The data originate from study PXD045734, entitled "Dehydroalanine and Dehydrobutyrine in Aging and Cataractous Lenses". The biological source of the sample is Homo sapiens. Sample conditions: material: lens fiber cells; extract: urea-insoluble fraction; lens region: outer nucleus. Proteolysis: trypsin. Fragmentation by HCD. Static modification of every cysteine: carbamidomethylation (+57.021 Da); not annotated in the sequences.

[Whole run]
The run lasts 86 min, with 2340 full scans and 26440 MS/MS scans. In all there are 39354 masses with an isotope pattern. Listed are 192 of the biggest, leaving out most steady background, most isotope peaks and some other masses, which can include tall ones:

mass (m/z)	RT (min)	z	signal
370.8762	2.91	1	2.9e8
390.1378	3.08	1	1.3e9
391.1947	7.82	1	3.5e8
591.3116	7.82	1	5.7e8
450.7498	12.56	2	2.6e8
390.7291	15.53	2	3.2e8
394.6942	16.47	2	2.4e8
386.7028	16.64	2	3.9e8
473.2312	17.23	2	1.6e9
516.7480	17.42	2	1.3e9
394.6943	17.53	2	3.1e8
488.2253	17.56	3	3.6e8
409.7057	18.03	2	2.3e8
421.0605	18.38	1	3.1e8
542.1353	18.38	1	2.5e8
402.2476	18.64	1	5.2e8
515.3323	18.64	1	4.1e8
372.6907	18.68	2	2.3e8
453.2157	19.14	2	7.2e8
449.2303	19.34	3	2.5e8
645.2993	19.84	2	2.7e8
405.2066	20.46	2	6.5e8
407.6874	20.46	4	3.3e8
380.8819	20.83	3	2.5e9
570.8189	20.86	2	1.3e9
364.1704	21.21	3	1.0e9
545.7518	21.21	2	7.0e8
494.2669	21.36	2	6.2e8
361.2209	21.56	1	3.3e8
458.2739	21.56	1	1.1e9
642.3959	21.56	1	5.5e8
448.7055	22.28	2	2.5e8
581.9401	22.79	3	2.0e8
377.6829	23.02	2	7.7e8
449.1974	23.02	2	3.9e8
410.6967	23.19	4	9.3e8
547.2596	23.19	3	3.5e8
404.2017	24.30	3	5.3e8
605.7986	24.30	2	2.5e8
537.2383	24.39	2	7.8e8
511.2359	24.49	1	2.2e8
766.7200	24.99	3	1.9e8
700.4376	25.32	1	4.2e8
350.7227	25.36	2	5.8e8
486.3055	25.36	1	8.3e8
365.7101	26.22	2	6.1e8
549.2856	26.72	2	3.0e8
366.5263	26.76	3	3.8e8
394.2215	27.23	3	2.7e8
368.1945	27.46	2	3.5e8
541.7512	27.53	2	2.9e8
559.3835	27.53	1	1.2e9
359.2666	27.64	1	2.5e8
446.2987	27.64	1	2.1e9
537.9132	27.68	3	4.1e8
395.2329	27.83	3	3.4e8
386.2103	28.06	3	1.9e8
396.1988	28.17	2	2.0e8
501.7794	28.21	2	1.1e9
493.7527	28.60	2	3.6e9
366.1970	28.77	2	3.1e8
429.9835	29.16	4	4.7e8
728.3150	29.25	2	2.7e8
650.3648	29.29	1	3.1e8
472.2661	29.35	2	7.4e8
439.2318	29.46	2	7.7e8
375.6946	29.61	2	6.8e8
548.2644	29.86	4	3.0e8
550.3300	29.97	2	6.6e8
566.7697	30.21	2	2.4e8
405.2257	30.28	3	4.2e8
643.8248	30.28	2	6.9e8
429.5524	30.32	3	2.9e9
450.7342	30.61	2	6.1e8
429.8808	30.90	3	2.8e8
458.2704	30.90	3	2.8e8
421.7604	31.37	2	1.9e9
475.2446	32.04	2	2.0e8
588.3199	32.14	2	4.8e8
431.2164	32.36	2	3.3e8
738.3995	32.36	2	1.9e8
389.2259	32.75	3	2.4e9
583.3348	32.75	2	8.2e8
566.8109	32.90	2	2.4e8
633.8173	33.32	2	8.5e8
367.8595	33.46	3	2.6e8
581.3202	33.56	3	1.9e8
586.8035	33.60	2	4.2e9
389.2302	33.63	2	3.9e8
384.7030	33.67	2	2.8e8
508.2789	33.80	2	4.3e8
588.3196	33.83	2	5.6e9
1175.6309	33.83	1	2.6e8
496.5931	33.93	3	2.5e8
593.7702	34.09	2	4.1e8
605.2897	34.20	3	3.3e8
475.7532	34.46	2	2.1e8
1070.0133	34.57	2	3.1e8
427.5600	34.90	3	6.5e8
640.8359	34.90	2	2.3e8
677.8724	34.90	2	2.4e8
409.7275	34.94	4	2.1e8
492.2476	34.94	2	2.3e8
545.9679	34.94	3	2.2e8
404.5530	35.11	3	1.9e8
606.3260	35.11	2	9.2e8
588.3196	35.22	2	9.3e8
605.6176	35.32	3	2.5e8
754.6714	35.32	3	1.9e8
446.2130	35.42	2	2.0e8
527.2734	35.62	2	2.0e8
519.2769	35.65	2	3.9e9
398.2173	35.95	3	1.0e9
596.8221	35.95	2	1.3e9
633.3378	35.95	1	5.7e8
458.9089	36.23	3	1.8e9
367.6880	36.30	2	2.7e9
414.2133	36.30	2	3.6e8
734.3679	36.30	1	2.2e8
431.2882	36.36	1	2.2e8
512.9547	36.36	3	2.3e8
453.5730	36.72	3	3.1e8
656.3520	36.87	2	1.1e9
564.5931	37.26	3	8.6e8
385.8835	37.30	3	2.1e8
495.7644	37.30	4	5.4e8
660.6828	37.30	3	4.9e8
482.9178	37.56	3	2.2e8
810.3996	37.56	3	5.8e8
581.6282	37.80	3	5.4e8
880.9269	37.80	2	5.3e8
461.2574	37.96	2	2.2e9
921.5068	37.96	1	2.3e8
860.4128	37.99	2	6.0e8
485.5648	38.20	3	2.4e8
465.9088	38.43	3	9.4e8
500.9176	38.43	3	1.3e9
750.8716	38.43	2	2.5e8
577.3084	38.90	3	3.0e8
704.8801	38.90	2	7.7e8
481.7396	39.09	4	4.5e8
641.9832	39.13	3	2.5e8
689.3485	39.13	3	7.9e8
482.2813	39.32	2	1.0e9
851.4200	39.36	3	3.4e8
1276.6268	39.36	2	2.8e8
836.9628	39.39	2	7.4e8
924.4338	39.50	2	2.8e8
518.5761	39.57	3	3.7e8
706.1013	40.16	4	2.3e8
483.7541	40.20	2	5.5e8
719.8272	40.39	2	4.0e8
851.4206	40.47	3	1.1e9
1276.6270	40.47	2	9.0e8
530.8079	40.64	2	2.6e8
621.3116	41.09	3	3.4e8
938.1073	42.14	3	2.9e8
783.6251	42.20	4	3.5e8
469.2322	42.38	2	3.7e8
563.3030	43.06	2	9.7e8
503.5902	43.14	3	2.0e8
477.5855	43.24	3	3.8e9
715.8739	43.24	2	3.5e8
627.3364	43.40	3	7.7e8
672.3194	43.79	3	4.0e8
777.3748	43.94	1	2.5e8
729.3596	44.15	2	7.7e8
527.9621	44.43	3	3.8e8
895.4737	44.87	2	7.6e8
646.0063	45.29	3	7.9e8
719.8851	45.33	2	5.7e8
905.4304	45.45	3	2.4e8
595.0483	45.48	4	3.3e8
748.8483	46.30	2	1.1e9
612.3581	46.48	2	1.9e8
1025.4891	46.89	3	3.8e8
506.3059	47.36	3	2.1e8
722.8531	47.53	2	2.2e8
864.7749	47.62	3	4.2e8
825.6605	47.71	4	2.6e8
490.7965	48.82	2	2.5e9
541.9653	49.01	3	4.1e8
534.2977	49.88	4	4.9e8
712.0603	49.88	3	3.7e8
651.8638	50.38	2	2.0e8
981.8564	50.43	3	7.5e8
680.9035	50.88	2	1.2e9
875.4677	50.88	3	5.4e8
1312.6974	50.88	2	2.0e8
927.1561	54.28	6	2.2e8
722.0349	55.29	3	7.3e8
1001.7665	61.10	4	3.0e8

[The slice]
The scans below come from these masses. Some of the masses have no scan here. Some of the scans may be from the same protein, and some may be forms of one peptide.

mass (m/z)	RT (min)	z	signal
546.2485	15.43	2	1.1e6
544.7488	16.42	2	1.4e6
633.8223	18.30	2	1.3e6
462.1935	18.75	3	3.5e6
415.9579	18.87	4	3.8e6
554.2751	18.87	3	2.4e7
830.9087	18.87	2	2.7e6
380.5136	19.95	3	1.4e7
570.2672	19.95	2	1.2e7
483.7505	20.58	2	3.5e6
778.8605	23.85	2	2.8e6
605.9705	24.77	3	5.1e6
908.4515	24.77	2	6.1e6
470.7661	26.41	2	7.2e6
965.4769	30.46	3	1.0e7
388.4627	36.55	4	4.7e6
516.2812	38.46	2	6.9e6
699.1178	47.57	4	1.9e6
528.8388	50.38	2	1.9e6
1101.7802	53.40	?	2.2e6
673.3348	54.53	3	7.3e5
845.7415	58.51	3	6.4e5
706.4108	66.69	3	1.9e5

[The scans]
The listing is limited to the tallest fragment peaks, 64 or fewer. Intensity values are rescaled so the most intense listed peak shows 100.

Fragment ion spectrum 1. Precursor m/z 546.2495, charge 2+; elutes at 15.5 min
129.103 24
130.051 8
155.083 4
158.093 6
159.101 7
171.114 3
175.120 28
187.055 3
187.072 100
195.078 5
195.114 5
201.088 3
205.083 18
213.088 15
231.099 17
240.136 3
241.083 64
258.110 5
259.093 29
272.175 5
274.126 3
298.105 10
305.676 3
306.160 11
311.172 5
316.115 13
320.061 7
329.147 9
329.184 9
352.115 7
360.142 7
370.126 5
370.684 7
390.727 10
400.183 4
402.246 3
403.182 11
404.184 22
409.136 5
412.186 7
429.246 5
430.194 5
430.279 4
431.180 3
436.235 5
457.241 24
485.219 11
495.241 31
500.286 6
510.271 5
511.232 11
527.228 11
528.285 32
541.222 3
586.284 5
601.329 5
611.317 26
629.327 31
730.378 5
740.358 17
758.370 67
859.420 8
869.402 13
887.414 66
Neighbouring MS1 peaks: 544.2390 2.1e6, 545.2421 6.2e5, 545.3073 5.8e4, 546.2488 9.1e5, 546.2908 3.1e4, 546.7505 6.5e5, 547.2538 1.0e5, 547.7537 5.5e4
Candidate: KAEGAATEEEG
ID confidence: 99%
Protein: Brain acid soluble protein 1 (BASP1, P80723)
Annotated peaks:
187.072: y2-H2O
201.088: internal AE
205.083: y2
213.088: internal TE-H2O
231.099: internal TE
241.083: internal EE-H2O
258.110: internal AEG
259.093: internal EE
306.160: b7-H2O 2+
311.172: b3-H2O
316.115: y3-H2O
329.147: internal AEGA
329.184: b3
360.142: internal TEE
370.684: b8-H2O 2+
429.246: a5
431.180: internal ATEE
457.241: b5
500.286: a6
510.271: b6-H2O
528.285: b6
601.329: a7
611.317: b7-H2O
629.327: b7
730.378: a8
740.358: b8-H2O
758.370: b8
859.420: a9
869.402: b9-H2O
887.414: b9

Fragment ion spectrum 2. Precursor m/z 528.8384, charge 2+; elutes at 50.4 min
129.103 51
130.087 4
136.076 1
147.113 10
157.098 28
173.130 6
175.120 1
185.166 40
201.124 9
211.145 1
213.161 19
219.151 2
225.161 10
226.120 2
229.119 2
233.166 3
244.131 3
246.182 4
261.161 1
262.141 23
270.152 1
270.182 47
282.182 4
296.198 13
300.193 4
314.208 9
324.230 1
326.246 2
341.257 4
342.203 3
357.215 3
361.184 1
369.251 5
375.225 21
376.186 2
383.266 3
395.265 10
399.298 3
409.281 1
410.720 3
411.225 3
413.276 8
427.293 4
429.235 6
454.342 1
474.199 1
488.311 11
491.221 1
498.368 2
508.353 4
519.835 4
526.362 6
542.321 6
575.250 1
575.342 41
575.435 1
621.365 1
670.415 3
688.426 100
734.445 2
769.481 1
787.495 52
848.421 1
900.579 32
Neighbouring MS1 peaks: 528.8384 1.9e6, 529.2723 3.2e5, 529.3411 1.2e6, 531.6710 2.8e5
Candidate: GVLVLSLLDK
ID confidence: 99%
Protein: Caveolae-associated protein 1 (CAVIN1, Q6NZI2)
Annotated peaks:
129.103: a2
130.087: y1-NH3
147.113: y1
157.098: b2
173.130: internal LS-CO
185.166: internal VL-CO
201.124: internal LS
213.161: internal VL
229.119: internal LD
244.131: y2-H2O
262.141: y2
270.182: b3
282.182: internal VLS-H2O
296.198: internal LSL-H2O
300.193: internal VLS
314.208: internal LSL
326.246: internal LVL
341.257: a4
342.203: internal LLD
357.215: y3-H2O
369.251: b4
375.225: y3
413.276: internal LVLS
427.293: internal LSLL
429.235: internal SLLD
488.311: y4
519.835: p-H2O 2+
575.342: y5
670.415: y6-H2O
688.426: y6
769.481: y7-H2O
787.495: y7
900.579: y8

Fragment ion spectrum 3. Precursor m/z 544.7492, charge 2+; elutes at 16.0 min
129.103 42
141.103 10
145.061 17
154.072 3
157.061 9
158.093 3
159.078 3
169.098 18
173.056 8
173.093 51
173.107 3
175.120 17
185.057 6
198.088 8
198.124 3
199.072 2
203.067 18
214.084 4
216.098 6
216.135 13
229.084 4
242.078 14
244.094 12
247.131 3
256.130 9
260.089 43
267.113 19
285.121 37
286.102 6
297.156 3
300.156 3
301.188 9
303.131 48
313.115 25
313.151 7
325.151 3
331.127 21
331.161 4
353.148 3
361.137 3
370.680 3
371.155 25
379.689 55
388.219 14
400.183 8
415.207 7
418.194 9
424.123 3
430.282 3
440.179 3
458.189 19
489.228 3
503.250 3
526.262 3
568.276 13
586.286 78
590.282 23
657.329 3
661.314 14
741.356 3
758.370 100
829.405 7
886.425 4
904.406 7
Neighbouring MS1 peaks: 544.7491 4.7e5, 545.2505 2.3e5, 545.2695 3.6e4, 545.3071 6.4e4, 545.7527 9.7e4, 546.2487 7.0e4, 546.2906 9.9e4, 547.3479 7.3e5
Candidate: SDGAPASDSKPG
ID confidence: 99%
Protein: Brain acid soluble protein 1 (BASP1, P80723)
Annotated peaks:
141.103: internal AP-CO
145.061: internal DG-CO
159.078: internal AS
169.098: internal AP
173.056: internal DG
173.093: y2
185.057: b2-H2O
198.124: internal SK-H2O
203.067: b2
216.135: internal SK
242.078: b3-H2O
244.094: internal DGA
256.130: internal PAS
260.089: b3
297.156: internal GAPA
301.188: y3
303.131: a4
313.115: b4-H2O
331.127: b4
331.161: y7 2+
361.137: internal ASDS
370.680: y8-H2O 2+
371.155: internal PASD
379.689: y8 2+
388.219: y4
415.207: y9 2+
418.194: internal SDSK
458.189: internal PASDS
503.250: y5
586.286: internal PASDSK
590.282: y6
661.314: y7
741.356: y8-NH3
758.370: y8
829.405: y9
886.425: y10

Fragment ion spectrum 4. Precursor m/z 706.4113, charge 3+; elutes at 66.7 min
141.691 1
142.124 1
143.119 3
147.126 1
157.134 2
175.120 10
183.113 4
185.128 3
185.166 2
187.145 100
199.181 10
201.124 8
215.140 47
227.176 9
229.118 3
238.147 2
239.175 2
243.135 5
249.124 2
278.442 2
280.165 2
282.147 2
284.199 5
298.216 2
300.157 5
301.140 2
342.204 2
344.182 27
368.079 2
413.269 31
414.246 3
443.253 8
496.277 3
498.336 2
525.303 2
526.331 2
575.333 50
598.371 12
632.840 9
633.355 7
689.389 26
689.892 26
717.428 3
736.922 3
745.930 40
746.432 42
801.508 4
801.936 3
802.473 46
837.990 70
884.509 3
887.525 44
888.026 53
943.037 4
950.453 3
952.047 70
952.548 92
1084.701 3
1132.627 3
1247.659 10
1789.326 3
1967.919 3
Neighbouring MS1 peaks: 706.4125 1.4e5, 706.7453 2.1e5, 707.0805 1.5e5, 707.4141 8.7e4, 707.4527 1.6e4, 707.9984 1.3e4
Candidate: TLEVALLLDTFFRPLNVR
ID confidence: 99%
Protein: Disintegrin and metalloproteinase domain-containing protein 15 (ADAM15, Q13444)
Annotated peaks:
157.134: internal AL-CO
175.120: y1
185.128: internal AL
187.145: a2
199.181: internal LL-CO
201.124: internal EV-CO
215.140: b2
227.176: internal LL
229.118: internal EV
243.135: internal LE
249.124: internal TF
282.147: internal EVA-H2O
284.199: internal VAL
298.216: internal ALL
300.157: internal EVA
342.204: internal LEV
344.182: b3
443.253: b4
496.277: b5-H2O
575.333: y9 2+
598.371: y5
632.840: y10 2+
689.389: y11 2+
689.892: y11 2+ isotope
736.922: y12-H2O 2+
745.930: y12 2+
746.432: y12 2+ isotope
802.473: y13 2+
837.990: y14 2+
884.509: y7-NH3
887.525: y15 2+
888.026: y15 2+ isotope
943.037: y16-H2O 2+
952.047: y16 2+
952.548: y16 2+ isotope
1132.627: y9-NH3
1247.659: y10-NH3

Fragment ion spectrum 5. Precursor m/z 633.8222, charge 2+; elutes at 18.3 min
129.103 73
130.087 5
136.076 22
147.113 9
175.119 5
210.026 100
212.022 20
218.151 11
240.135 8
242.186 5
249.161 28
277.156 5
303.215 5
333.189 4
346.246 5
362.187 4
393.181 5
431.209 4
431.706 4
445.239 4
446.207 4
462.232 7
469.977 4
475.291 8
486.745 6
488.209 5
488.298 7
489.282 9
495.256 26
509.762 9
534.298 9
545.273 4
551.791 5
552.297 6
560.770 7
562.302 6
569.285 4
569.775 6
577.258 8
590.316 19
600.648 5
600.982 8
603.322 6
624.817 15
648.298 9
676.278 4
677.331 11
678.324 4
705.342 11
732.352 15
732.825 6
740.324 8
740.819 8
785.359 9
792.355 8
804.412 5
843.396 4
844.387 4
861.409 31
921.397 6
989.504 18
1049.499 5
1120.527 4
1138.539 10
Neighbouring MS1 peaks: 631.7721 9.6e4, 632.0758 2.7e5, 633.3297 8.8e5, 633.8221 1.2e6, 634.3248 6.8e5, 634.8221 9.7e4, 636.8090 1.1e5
Candidate: KGYNVN(deam)DEKAK
ID confidence: 99%
Protein: Brain acid soluble protein 1 (BASP1, P80723)
Annotated peaks:
129.103: y1-H2O
130.087: y1-NH3
136.076: immonium Y
147.113: y1
218.151: y2
346.246: y3
446.207: b4-NH3
475.291: y4
545.273: b5-NH3
560.770: b10 2+
562.302: b5
569.775: y10 2+
590.316: y5
624.817: p-H2O 2+
677.331: b6
705.342: y6
792.355: b7
804.412: y7
921.397: b8
1049.499: b9
1120.527: b10
1138.539: y10

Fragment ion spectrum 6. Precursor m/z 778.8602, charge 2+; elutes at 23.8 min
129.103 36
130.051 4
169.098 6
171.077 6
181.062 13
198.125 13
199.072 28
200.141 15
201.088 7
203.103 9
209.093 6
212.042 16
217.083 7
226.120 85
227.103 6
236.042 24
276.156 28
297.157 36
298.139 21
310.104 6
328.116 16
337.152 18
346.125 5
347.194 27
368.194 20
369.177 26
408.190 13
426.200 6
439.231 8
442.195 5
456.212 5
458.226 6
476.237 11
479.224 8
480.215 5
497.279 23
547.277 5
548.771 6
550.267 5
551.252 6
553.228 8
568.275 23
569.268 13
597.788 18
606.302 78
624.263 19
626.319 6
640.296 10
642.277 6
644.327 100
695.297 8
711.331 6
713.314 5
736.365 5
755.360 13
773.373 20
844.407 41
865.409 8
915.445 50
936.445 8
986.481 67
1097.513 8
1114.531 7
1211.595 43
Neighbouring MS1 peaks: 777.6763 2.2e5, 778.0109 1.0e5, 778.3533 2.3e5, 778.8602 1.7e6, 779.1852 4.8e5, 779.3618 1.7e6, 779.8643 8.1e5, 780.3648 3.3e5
Candidate: ESEPQAAAEPAEAKE
ID confidence: 99%
Protein: Brain acid soluble protein 1 (BASP1, P80723)
Annotated peaks:
130.051: y1-H2O
169.098: internal PA
198.125: internal PQ-CO
199.072: b2-H2O
200.141: internal AK
201.088: internal AE
209.093: internal EP-H2O
217.083: b2
226.120: internal PQ
227.103: internal EP
276.156: y2
297.157: internal PQA
298.139: internal AEP
328.116: b3-H2O
346.125: b3
347.194: y3
368.194: internal PQAA
369.177: internal AAEP
426.200: internal EPQA
439.231: internal PQAAA
442.195: internal SEPQ
458.226: y9 2+
476.237: y4
547.277: y5
548.771: y11-H2O 2+
553.228: b5-H2O
568.275: internal PQAAAE
597.788: y12-NH3 2+
606.302: y12 2+
624.263: b6-H2O
626.319: y6-H2O
642.277: b6
644.327: y6
695.297: b7-H2O
713.314: b7
755.360: y7-H2O
773.373: y7
844.407: y8
915.445: y9
986.481: y10
1097.513: y11-NH3
1211.595: y12

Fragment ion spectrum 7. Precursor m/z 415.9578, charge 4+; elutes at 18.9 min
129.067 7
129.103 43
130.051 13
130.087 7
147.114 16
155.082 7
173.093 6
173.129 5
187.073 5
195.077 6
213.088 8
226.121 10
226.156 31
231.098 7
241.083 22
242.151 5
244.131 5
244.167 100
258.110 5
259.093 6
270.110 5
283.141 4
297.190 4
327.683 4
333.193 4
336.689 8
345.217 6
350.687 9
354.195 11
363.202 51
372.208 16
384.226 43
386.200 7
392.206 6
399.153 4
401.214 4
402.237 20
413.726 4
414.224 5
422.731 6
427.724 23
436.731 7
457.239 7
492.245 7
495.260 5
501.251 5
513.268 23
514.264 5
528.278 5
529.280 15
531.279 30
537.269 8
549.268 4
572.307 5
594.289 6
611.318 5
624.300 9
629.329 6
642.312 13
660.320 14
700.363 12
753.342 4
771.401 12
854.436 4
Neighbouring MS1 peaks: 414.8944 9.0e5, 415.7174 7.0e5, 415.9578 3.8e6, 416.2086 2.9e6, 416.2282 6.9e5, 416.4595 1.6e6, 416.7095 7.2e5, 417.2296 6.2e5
Candidate: DKKAEGAATEEEGTPK
ID confidence: 99%
Protein: Brain acid soluble protein 1 (BASP1, P80723)
Annotated peaks:
129.067: internal GA
129.103: y1-H2O
130.087: y1-NH3
147.114: y1
155.082: internal AT-H2O
173.093: internal AT
187.073: internal EG
213.088: internal TE-H2O
226.121: b2-H2O
226.156: y2-H2O
231.098: internal TE
241.083: internal EE-H2O
244.131: b2
244.167: y2
258.110: internal AEG
259.093: internal EE
345.217: y3
350.687: b7 2+
384.226: y4-H2O
402.237: y4
427.724: b9-H2O 2+
436.731: b9 2+
492.245: b10-H2O 2+
501.251: b10 2+
513.268: y5-H2O
531.279: y5
572.307: b5
611.318: b6-H2O
629.329: b6
642.312: y6-H2O
660.320: y6
700.363: b7
771.401: b8
854.436: b9-H2O

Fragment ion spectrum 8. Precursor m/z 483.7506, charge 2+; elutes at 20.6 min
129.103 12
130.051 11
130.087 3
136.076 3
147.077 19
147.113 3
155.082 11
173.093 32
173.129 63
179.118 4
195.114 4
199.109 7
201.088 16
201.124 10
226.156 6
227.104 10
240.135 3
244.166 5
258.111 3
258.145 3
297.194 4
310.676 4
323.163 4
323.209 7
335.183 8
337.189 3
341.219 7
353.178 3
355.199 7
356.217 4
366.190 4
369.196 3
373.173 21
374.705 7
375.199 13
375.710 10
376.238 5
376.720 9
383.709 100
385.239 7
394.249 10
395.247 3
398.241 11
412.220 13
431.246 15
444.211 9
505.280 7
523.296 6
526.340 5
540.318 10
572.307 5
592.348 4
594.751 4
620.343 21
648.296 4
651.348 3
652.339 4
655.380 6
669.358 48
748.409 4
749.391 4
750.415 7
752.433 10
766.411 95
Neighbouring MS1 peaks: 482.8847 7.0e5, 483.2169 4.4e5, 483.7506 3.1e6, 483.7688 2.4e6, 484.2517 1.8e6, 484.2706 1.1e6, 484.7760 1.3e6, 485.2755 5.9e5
Candidate: AEPPKAPEQ
ID confidence: 99%
Protein: Brain acid soluble protein 1 (BASP1, P80723)
Annotated peaks:
130.051: y1-NH3
147.077: y1
173.093: a2
195.114: internal PP
199.109: internal EP-CO
201.088: b2
226.156: internal PK
227.104: internal EP
258.111: y2-H2O
297.194: internal PKA
323.209: internal PPK
335.183: y6 2+
337.189: b7-H2O 2+
373.173: y3
374.705: y7-H2O 2+
375.199: y7-NH3 2+
383.709: y7 2+
394.249: internal PPKA
444.211: y4
505.280: b5-H2O
572.307: y5
620.343: internal PPKAPE
651.348: y6-H2O
652.339: y6-NH3
669.358: y6
748.409: y7-H2O
749.391: y7-NH3
766.411: y7

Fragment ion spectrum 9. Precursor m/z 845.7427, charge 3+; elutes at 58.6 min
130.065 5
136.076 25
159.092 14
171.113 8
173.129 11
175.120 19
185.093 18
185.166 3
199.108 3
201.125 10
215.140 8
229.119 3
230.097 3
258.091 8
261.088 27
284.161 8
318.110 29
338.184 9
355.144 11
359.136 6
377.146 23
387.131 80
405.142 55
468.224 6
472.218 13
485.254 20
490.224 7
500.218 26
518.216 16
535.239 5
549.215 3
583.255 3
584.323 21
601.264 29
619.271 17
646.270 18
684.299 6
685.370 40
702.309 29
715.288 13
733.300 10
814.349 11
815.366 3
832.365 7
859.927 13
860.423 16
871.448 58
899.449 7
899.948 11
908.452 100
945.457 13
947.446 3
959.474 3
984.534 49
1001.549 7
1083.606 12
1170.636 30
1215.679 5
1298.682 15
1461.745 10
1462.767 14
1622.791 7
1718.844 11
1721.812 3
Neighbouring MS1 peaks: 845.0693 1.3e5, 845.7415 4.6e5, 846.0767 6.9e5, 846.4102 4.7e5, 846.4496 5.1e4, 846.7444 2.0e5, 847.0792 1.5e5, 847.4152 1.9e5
Candidate: YN(-nh3)GSLTTPPCYQSVLWTVFYR
ID confidence: 75%
Protein: Carbonic anhydrase 14 (CA14, Q9ULX7), if the peptide is right
Annotated peaks:
136.076: immonium Y
159.092: immonium W
171.113: internal TP-CO
173.129: internal SL-CO
175.120: y1
199.108: internal TP
201.125: internal SL
215.140: internal LT
230.097: internal PC-CO
258.091: internal PC
261.088: b2
318.110: b3
338.184: y2
355.144: internal PPC
377.146: a4
387.131: b4-H2O
405.142: b4
468.224: y3-NH3
485.254: y3
500.218: b5-H2O
549.215: internal PCYQ
584.323: y4
601.264: b6-H2O
619.271: b6
646.270: internal PPCYQ
685.370: y5
702.309: b7-H2O
733.300: internal PPCYQS
859.927: y13 2+
860.423: y13 2+ isotope
871.448: y6
899.449: y14-H2O 2+
899.948: y14-NH3 2+
908.452: y14 2+
984.534: y7
1083.606: y8
1170.636: y9
1298.682: y10
1461.745: y11
1718.844: y13

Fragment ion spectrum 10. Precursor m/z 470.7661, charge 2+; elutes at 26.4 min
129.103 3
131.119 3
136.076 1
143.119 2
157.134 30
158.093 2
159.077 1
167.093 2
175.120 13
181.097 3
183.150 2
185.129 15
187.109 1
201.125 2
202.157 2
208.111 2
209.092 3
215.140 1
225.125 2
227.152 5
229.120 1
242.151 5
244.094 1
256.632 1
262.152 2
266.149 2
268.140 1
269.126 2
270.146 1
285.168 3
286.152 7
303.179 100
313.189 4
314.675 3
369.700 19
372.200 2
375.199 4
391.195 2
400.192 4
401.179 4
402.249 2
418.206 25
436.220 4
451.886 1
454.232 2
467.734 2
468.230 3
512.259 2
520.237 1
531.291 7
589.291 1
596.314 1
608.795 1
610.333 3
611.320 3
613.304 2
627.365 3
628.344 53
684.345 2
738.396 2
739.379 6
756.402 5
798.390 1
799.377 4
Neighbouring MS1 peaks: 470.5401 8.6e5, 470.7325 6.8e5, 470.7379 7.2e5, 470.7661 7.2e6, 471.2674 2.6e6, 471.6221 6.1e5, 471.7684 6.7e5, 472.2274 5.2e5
Candidate: ALQPLN(deam)QR
ID confidence: 99%
Protein: Carbonic anhydrase 14 (CA14, Q9ULX7)
Annotated peaks:
157.134: a2
158.093: y1-NH3
175.120: y1
185.129: b2
201.125: internal LN(deam)-CO
229.120: internal LN(deam)
242.151: internal LQ
244.094: internal N(deam)Q
266.149: y4 2+
285.168: y2-H2O
286.152: y2-NH3
303.179: y2
313.189: b3
314.675: y5 2+
400.192: y3-H2O
401.179: y3-NH3
418.206: y3
454.232: internal QPLN(deam)
531.291: y4
611.320: y5-NH3
628.344: y5
739.379: y6-NH3
756.402: y6

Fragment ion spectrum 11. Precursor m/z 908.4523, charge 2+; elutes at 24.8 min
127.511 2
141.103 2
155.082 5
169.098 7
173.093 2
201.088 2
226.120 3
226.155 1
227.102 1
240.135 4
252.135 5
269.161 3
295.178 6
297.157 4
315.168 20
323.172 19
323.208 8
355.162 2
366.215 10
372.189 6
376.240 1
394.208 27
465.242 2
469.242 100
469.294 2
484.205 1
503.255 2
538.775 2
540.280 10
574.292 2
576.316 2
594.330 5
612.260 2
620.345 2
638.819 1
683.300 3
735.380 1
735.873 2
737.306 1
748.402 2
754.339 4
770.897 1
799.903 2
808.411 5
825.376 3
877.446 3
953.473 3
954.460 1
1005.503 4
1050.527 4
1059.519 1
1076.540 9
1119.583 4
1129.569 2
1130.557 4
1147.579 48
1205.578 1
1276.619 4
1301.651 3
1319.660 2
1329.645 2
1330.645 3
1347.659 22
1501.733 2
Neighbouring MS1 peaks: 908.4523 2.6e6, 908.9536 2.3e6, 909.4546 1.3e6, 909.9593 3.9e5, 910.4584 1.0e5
Candidate: AEPPKAPEQEQAAPGPAAG
ID confidence: 85%
Protein: Brain acid soluble protein 1 (BASP1, P80723)
Annotated peaks:
141.103: internal AP-CO
155.082: internal PG
169.098: internal AP
173.093: a2
201.088: b2
226.120: internal APG
226.155: internal PK
227.102: internal EP
240.135: internal AAP
252.135: internal PGP
297.157: y4-H2O
315.168: y4
323.172: internal APGP
323.208: internal PPK
355.162: internal PEQ
372.189: y5
394.208: internal PGPAA
469.242: y6
484.205: internal PEQE
540.280: y7
576.316: b6-H2O
594.330: b6
620.345: internal PPKAPE
638.819: b12 2+
683.300: internal PEQEQA
799.903: b16 2+
808.411: y17 2+
1059.519: b10-H2O
1205.578: b11
1276.619: b12
1319.660: a13
1329.645: b13-H2O
1330.645: b13-NH3
1347.659: b13
1501.733: b15

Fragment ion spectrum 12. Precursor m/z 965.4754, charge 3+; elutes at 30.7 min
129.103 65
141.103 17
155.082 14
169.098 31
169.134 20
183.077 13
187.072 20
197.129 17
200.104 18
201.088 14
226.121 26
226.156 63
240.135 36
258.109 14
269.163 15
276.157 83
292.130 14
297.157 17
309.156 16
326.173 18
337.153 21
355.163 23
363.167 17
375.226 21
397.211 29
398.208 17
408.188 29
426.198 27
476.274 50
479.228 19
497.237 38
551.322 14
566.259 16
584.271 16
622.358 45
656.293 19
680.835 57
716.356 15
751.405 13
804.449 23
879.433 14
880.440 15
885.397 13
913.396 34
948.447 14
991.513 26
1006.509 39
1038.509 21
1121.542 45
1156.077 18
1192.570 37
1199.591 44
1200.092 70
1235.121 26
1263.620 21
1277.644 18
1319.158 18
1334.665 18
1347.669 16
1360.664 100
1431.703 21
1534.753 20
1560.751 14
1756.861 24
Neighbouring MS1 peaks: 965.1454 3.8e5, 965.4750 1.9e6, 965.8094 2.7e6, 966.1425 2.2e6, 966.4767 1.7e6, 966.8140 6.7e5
Candidate: AQ(deam)GPAASAEEPKPVEAPAAN(deam)SDQTVTVKE
ID confidence: 95%
Protein: Brain acid soluble protein 1 (BASP1, P80723)
Annotated peaks:
141.103: internal PA-CO
155.082: internal GP
169.098: internal PA
169.134: internal PV-CO
183.077: b2-H2O
187.072: internal Q(deam)G
197.129: internal PV
201.088: b2
226.121: internal GPA
226.156: internal PK
240.135: internal PAA
258.109: b3
276.157: y2
297.157: internal GPAA
326.173: internal PVE
337.153: b4-H2O
355.163: b4
375.226: y3
397.211: internal PVEA
398.208: a5
408.188: b5-H2O
426.198: b5
476.274: y4
479.228: b6-H2O
497.237: b6
551.322: internal PKPVE
566.259: b7-H2O
584.271: b7
622.358: internal PKPVEA
680.835: y13 2+
716.356: y14 2+
804.449: y7
885.397: a10
913.396: b10
991.513: y19 2+
1006.509: y9
1121.542: y10
1156.077: y22 2+
1192.570: y11
1199.591: y23 2+
1200.092: y23 2+ isotope
1235.121: y24 2+
1263.620: y12
1319.158: y26 2+
1334.665: b14
1347.669: y27 2+
1360.664: y13
1431.703: y14
1534.753: b16
1560.751: y15
1756.861: y17

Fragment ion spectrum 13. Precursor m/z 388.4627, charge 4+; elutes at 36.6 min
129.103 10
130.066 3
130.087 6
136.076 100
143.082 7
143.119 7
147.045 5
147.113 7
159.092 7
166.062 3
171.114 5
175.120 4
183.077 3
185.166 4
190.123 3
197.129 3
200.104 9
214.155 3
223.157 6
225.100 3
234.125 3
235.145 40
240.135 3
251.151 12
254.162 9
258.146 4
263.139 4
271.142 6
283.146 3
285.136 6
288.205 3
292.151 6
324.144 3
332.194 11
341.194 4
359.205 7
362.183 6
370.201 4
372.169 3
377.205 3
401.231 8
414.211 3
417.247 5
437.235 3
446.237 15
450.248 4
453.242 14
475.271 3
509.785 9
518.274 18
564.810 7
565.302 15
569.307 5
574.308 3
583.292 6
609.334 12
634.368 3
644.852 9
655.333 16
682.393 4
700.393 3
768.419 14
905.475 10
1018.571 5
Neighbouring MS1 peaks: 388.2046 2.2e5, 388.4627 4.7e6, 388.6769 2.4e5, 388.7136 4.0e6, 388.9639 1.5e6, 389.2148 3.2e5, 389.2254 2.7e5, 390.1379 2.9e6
Candidate: YVAAQLHLHWGQK
ID confidence: 99%
Protein: Carbonic anhydrase 14 (CA14, Q9ULX7)
Annotated peaks:
129.103: y1-H2O
130.087: y1-NH3
136.076: immonium Y
143.082: internal AA
143.119: internal VA-CO
147.113: y1
159.092: immonium W
171.114: internal VA
200.104: internal AQ
223.157: internal LH-CO
235.145: a2
251.151: internal LH
258.146: y2-NH3
263.139: b2
271.142: internal AAQ
324.144: internal HW
332.194: y3
372.169: internal WGQ
437.235: internal LHW
450.248: internal AQLH
453.242: y7 2+
509.785: y8 2+
518.274: y4
565.302: y9-NH3 2+
609.334: y10 2+
644.852: y11 2+
655.333: y5
768.419: y6
905.475: y7
1018.571: y8

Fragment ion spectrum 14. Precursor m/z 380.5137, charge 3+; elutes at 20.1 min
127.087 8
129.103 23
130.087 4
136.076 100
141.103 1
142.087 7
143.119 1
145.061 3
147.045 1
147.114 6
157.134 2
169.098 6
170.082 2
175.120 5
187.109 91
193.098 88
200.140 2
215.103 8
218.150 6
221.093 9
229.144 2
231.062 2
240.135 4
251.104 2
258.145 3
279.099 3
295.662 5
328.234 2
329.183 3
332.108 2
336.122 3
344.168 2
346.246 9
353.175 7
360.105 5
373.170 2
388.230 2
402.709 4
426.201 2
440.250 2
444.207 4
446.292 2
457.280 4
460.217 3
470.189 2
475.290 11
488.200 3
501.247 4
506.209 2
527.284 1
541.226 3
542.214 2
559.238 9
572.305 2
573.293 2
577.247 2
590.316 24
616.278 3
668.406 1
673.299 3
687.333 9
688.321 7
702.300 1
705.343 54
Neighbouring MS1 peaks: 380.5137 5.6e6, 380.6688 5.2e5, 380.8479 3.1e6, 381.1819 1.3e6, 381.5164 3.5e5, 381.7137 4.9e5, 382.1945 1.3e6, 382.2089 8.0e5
Compared with scan 5, the neutral mass is about 127.11 Da lighter. Recurring here: scan 5's y1, y2, y3, y4, y5 and y6.
Candidate: GYN(deam)VN(deam)DEKAK
ID confidence: 99%
Protein: Brain acid soluble protein 1 (BASP1, P80723)
Annotated peaks:
129.103: y1-H2O
130.087: y1-NH3
136.076: immonium Y
147.114: y1
187.109: internal N(deam)V-CO
193.098: a2
200.140: y2-H2O
215.103: internal N(deam)V
218.150: y2
221.093: b2
229.144: y4-H2O 2+
231.062: internal N(deam)D
240.135: internal EK-H2O
251.104: internal YN(deam)-CO
258.145: internal EK
279.099: internal YN(deam)
295.662: y5 2+
328.234: y3-H2O
329.183: internal EKA
336.122: b3
344.168: y6-H2O 2+
346.246: y3
353.175: y6 2+
360.105: internal N(deam)DE
373.170: internal DEK
402.709: y7 2+
444.207: internal DEKA
457.280: y4-H2O
475.290: y4
488.200: internal N(deam)DEK
572.305: y5-H2O
573.293: y5-NH3
590.316: y5
687.333: y6-H2O
688.321: y6-NH3
705.343: y6

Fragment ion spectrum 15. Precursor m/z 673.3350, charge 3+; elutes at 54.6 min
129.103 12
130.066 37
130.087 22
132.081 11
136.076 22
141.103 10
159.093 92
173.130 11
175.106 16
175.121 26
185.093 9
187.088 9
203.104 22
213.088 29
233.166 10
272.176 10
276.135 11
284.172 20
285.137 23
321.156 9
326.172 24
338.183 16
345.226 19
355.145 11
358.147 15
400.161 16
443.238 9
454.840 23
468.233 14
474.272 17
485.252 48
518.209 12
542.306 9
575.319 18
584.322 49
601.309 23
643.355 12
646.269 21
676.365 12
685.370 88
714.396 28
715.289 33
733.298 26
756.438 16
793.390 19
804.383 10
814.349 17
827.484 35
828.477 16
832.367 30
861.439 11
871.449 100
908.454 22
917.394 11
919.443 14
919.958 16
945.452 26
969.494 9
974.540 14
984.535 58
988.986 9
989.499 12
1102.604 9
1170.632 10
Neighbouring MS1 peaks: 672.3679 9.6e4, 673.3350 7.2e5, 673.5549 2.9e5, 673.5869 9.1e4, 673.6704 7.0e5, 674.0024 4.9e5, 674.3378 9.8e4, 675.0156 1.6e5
Candidate: TTPPCYQSVLWTVFYR
ID confidence: 99%
Protein: Carbonic anhydrase 14 (CA14, Q9ULX7)
Annotated peaks:
136.076: immonium Y
159.093: immonium W
175.106: a2
175.121: y1
185.093: b2-H2O
203.104: b2
321.156: y2-NH3
338.183: y2
355.145: internal PPC
485.252: y3
518.209: internal PPCY
542.306: y8 2+
584.322: y4
646.269: internal PPCYQ
685.370: y5
733.298: internal PPCYQS
871.449: y6
908.454: y14 2+
917.394: b8-H2O
984.535: y7
1170.632: y9

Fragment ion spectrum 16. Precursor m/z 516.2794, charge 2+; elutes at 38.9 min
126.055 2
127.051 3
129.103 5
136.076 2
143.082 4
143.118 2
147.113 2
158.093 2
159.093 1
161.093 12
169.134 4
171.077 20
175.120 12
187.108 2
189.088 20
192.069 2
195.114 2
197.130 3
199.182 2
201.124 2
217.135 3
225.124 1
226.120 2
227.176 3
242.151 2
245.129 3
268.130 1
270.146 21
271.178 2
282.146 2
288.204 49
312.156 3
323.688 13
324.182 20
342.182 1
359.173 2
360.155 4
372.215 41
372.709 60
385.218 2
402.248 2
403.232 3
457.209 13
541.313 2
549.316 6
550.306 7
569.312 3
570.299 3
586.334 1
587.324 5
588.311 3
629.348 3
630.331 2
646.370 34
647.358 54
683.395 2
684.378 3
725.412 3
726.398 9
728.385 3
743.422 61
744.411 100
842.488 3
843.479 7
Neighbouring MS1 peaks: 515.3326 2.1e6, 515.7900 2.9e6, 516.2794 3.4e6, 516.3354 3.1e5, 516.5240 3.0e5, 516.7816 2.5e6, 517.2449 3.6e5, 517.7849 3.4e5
Candidate: TSVPPFN(deam)LR
ID confidence: 99%
Protein: Carbonic anhydrase 14 (CA14, Q9ULX7)
Annotated peaks:
158.093: y1-NH3
161.093: a2
169.134: internal VP-CO
171.077: b2-H2O
175.120: y1
187.108: internal SV
189.088: b2
195.114: internal PP
197.130: internal VP
217.135: internal PF-CO
245.129: internal PF
270.146: b3-H2O
271.178: y2-NH3
288.204: y2
324.182: y5 2+
342.182: internal PPF
372.709: y6 2+
385.218: b4
403.232: y3
457.209: internal PPFN(deam)
550.306: y4
570.299: internal PPFN(deam)L
630.331: y5-NH3
647.358: y5
744.411: y6
843.479: y7

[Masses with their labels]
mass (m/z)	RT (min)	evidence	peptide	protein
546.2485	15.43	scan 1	KAEGAATEEEG	BASP1
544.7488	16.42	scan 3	SDGAPASDSKPG	BASP1
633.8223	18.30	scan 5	KGYNVN(deam)DEKAK	BASP1
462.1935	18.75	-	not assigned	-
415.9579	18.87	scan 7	DKKAEGAATEEEGTPK	BASP1
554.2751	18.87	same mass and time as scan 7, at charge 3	DKKAEGAATEEEGTPK	BASP1
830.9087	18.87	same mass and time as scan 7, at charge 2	DKKAEGAATEEEGTPK	BASP1
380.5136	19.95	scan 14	GYN(deam)VN(deam)DEKAK	BASP1
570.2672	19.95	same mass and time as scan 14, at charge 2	GYN(deam)VN(deam)DEKAK	BASP1
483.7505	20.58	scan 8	AEPPKAPEQ	BASP1
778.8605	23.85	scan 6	ESEPQAAAEPAEAKE	BASP1
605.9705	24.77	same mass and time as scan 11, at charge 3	AEPPKAPEQEQAAPGPAAG	BASP1
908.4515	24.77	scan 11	AEPPKAPEQEQAAPGPAAG	BASP1
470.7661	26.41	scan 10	ALQPLN(deam)QR	CA14
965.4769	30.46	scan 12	AQ(deam)GPAASAEEPKPVEAPAAN(deam)SDQTVTVKE	BASP1
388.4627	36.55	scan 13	YVAAQLHLHWGQK	CA14
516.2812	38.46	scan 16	TSVPPFN(deam)LR	CA14
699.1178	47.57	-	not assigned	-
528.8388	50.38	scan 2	GVLVLSLLDK	CAVIN1
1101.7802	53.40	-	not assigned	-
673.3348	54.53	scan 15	TTPPCYQSVLWTVFYR	CA14
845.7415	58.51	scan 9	YN(-nh3)GSLTTPPCYQSVLWTVFYR (uncertain)	CA14, if the peptide is right
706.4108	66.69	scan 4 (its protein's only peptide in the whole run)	TLEVALLLDTFFRPLNVR	ADAM15 (rests on one peptide)

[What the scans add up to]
- Scans 1, 3, 5, 6, 7, 8, 11, 12 and 14: 9 peptides of Brain acid soluble protein 1 (BASP1, P80723). These scans cover residues 10-20, 23-53, 98-116, 164-175 and 199-227 of its 227 residues.
- Scans 10, 13, 15 and 16: 4 peptides of Carbonic anhydrase 14 (CA14, Q9ULX7). These scans cover residues 103-115, 191-199, 217-232 and 265-272 of its 337 residues. Scan 9 may belong here too.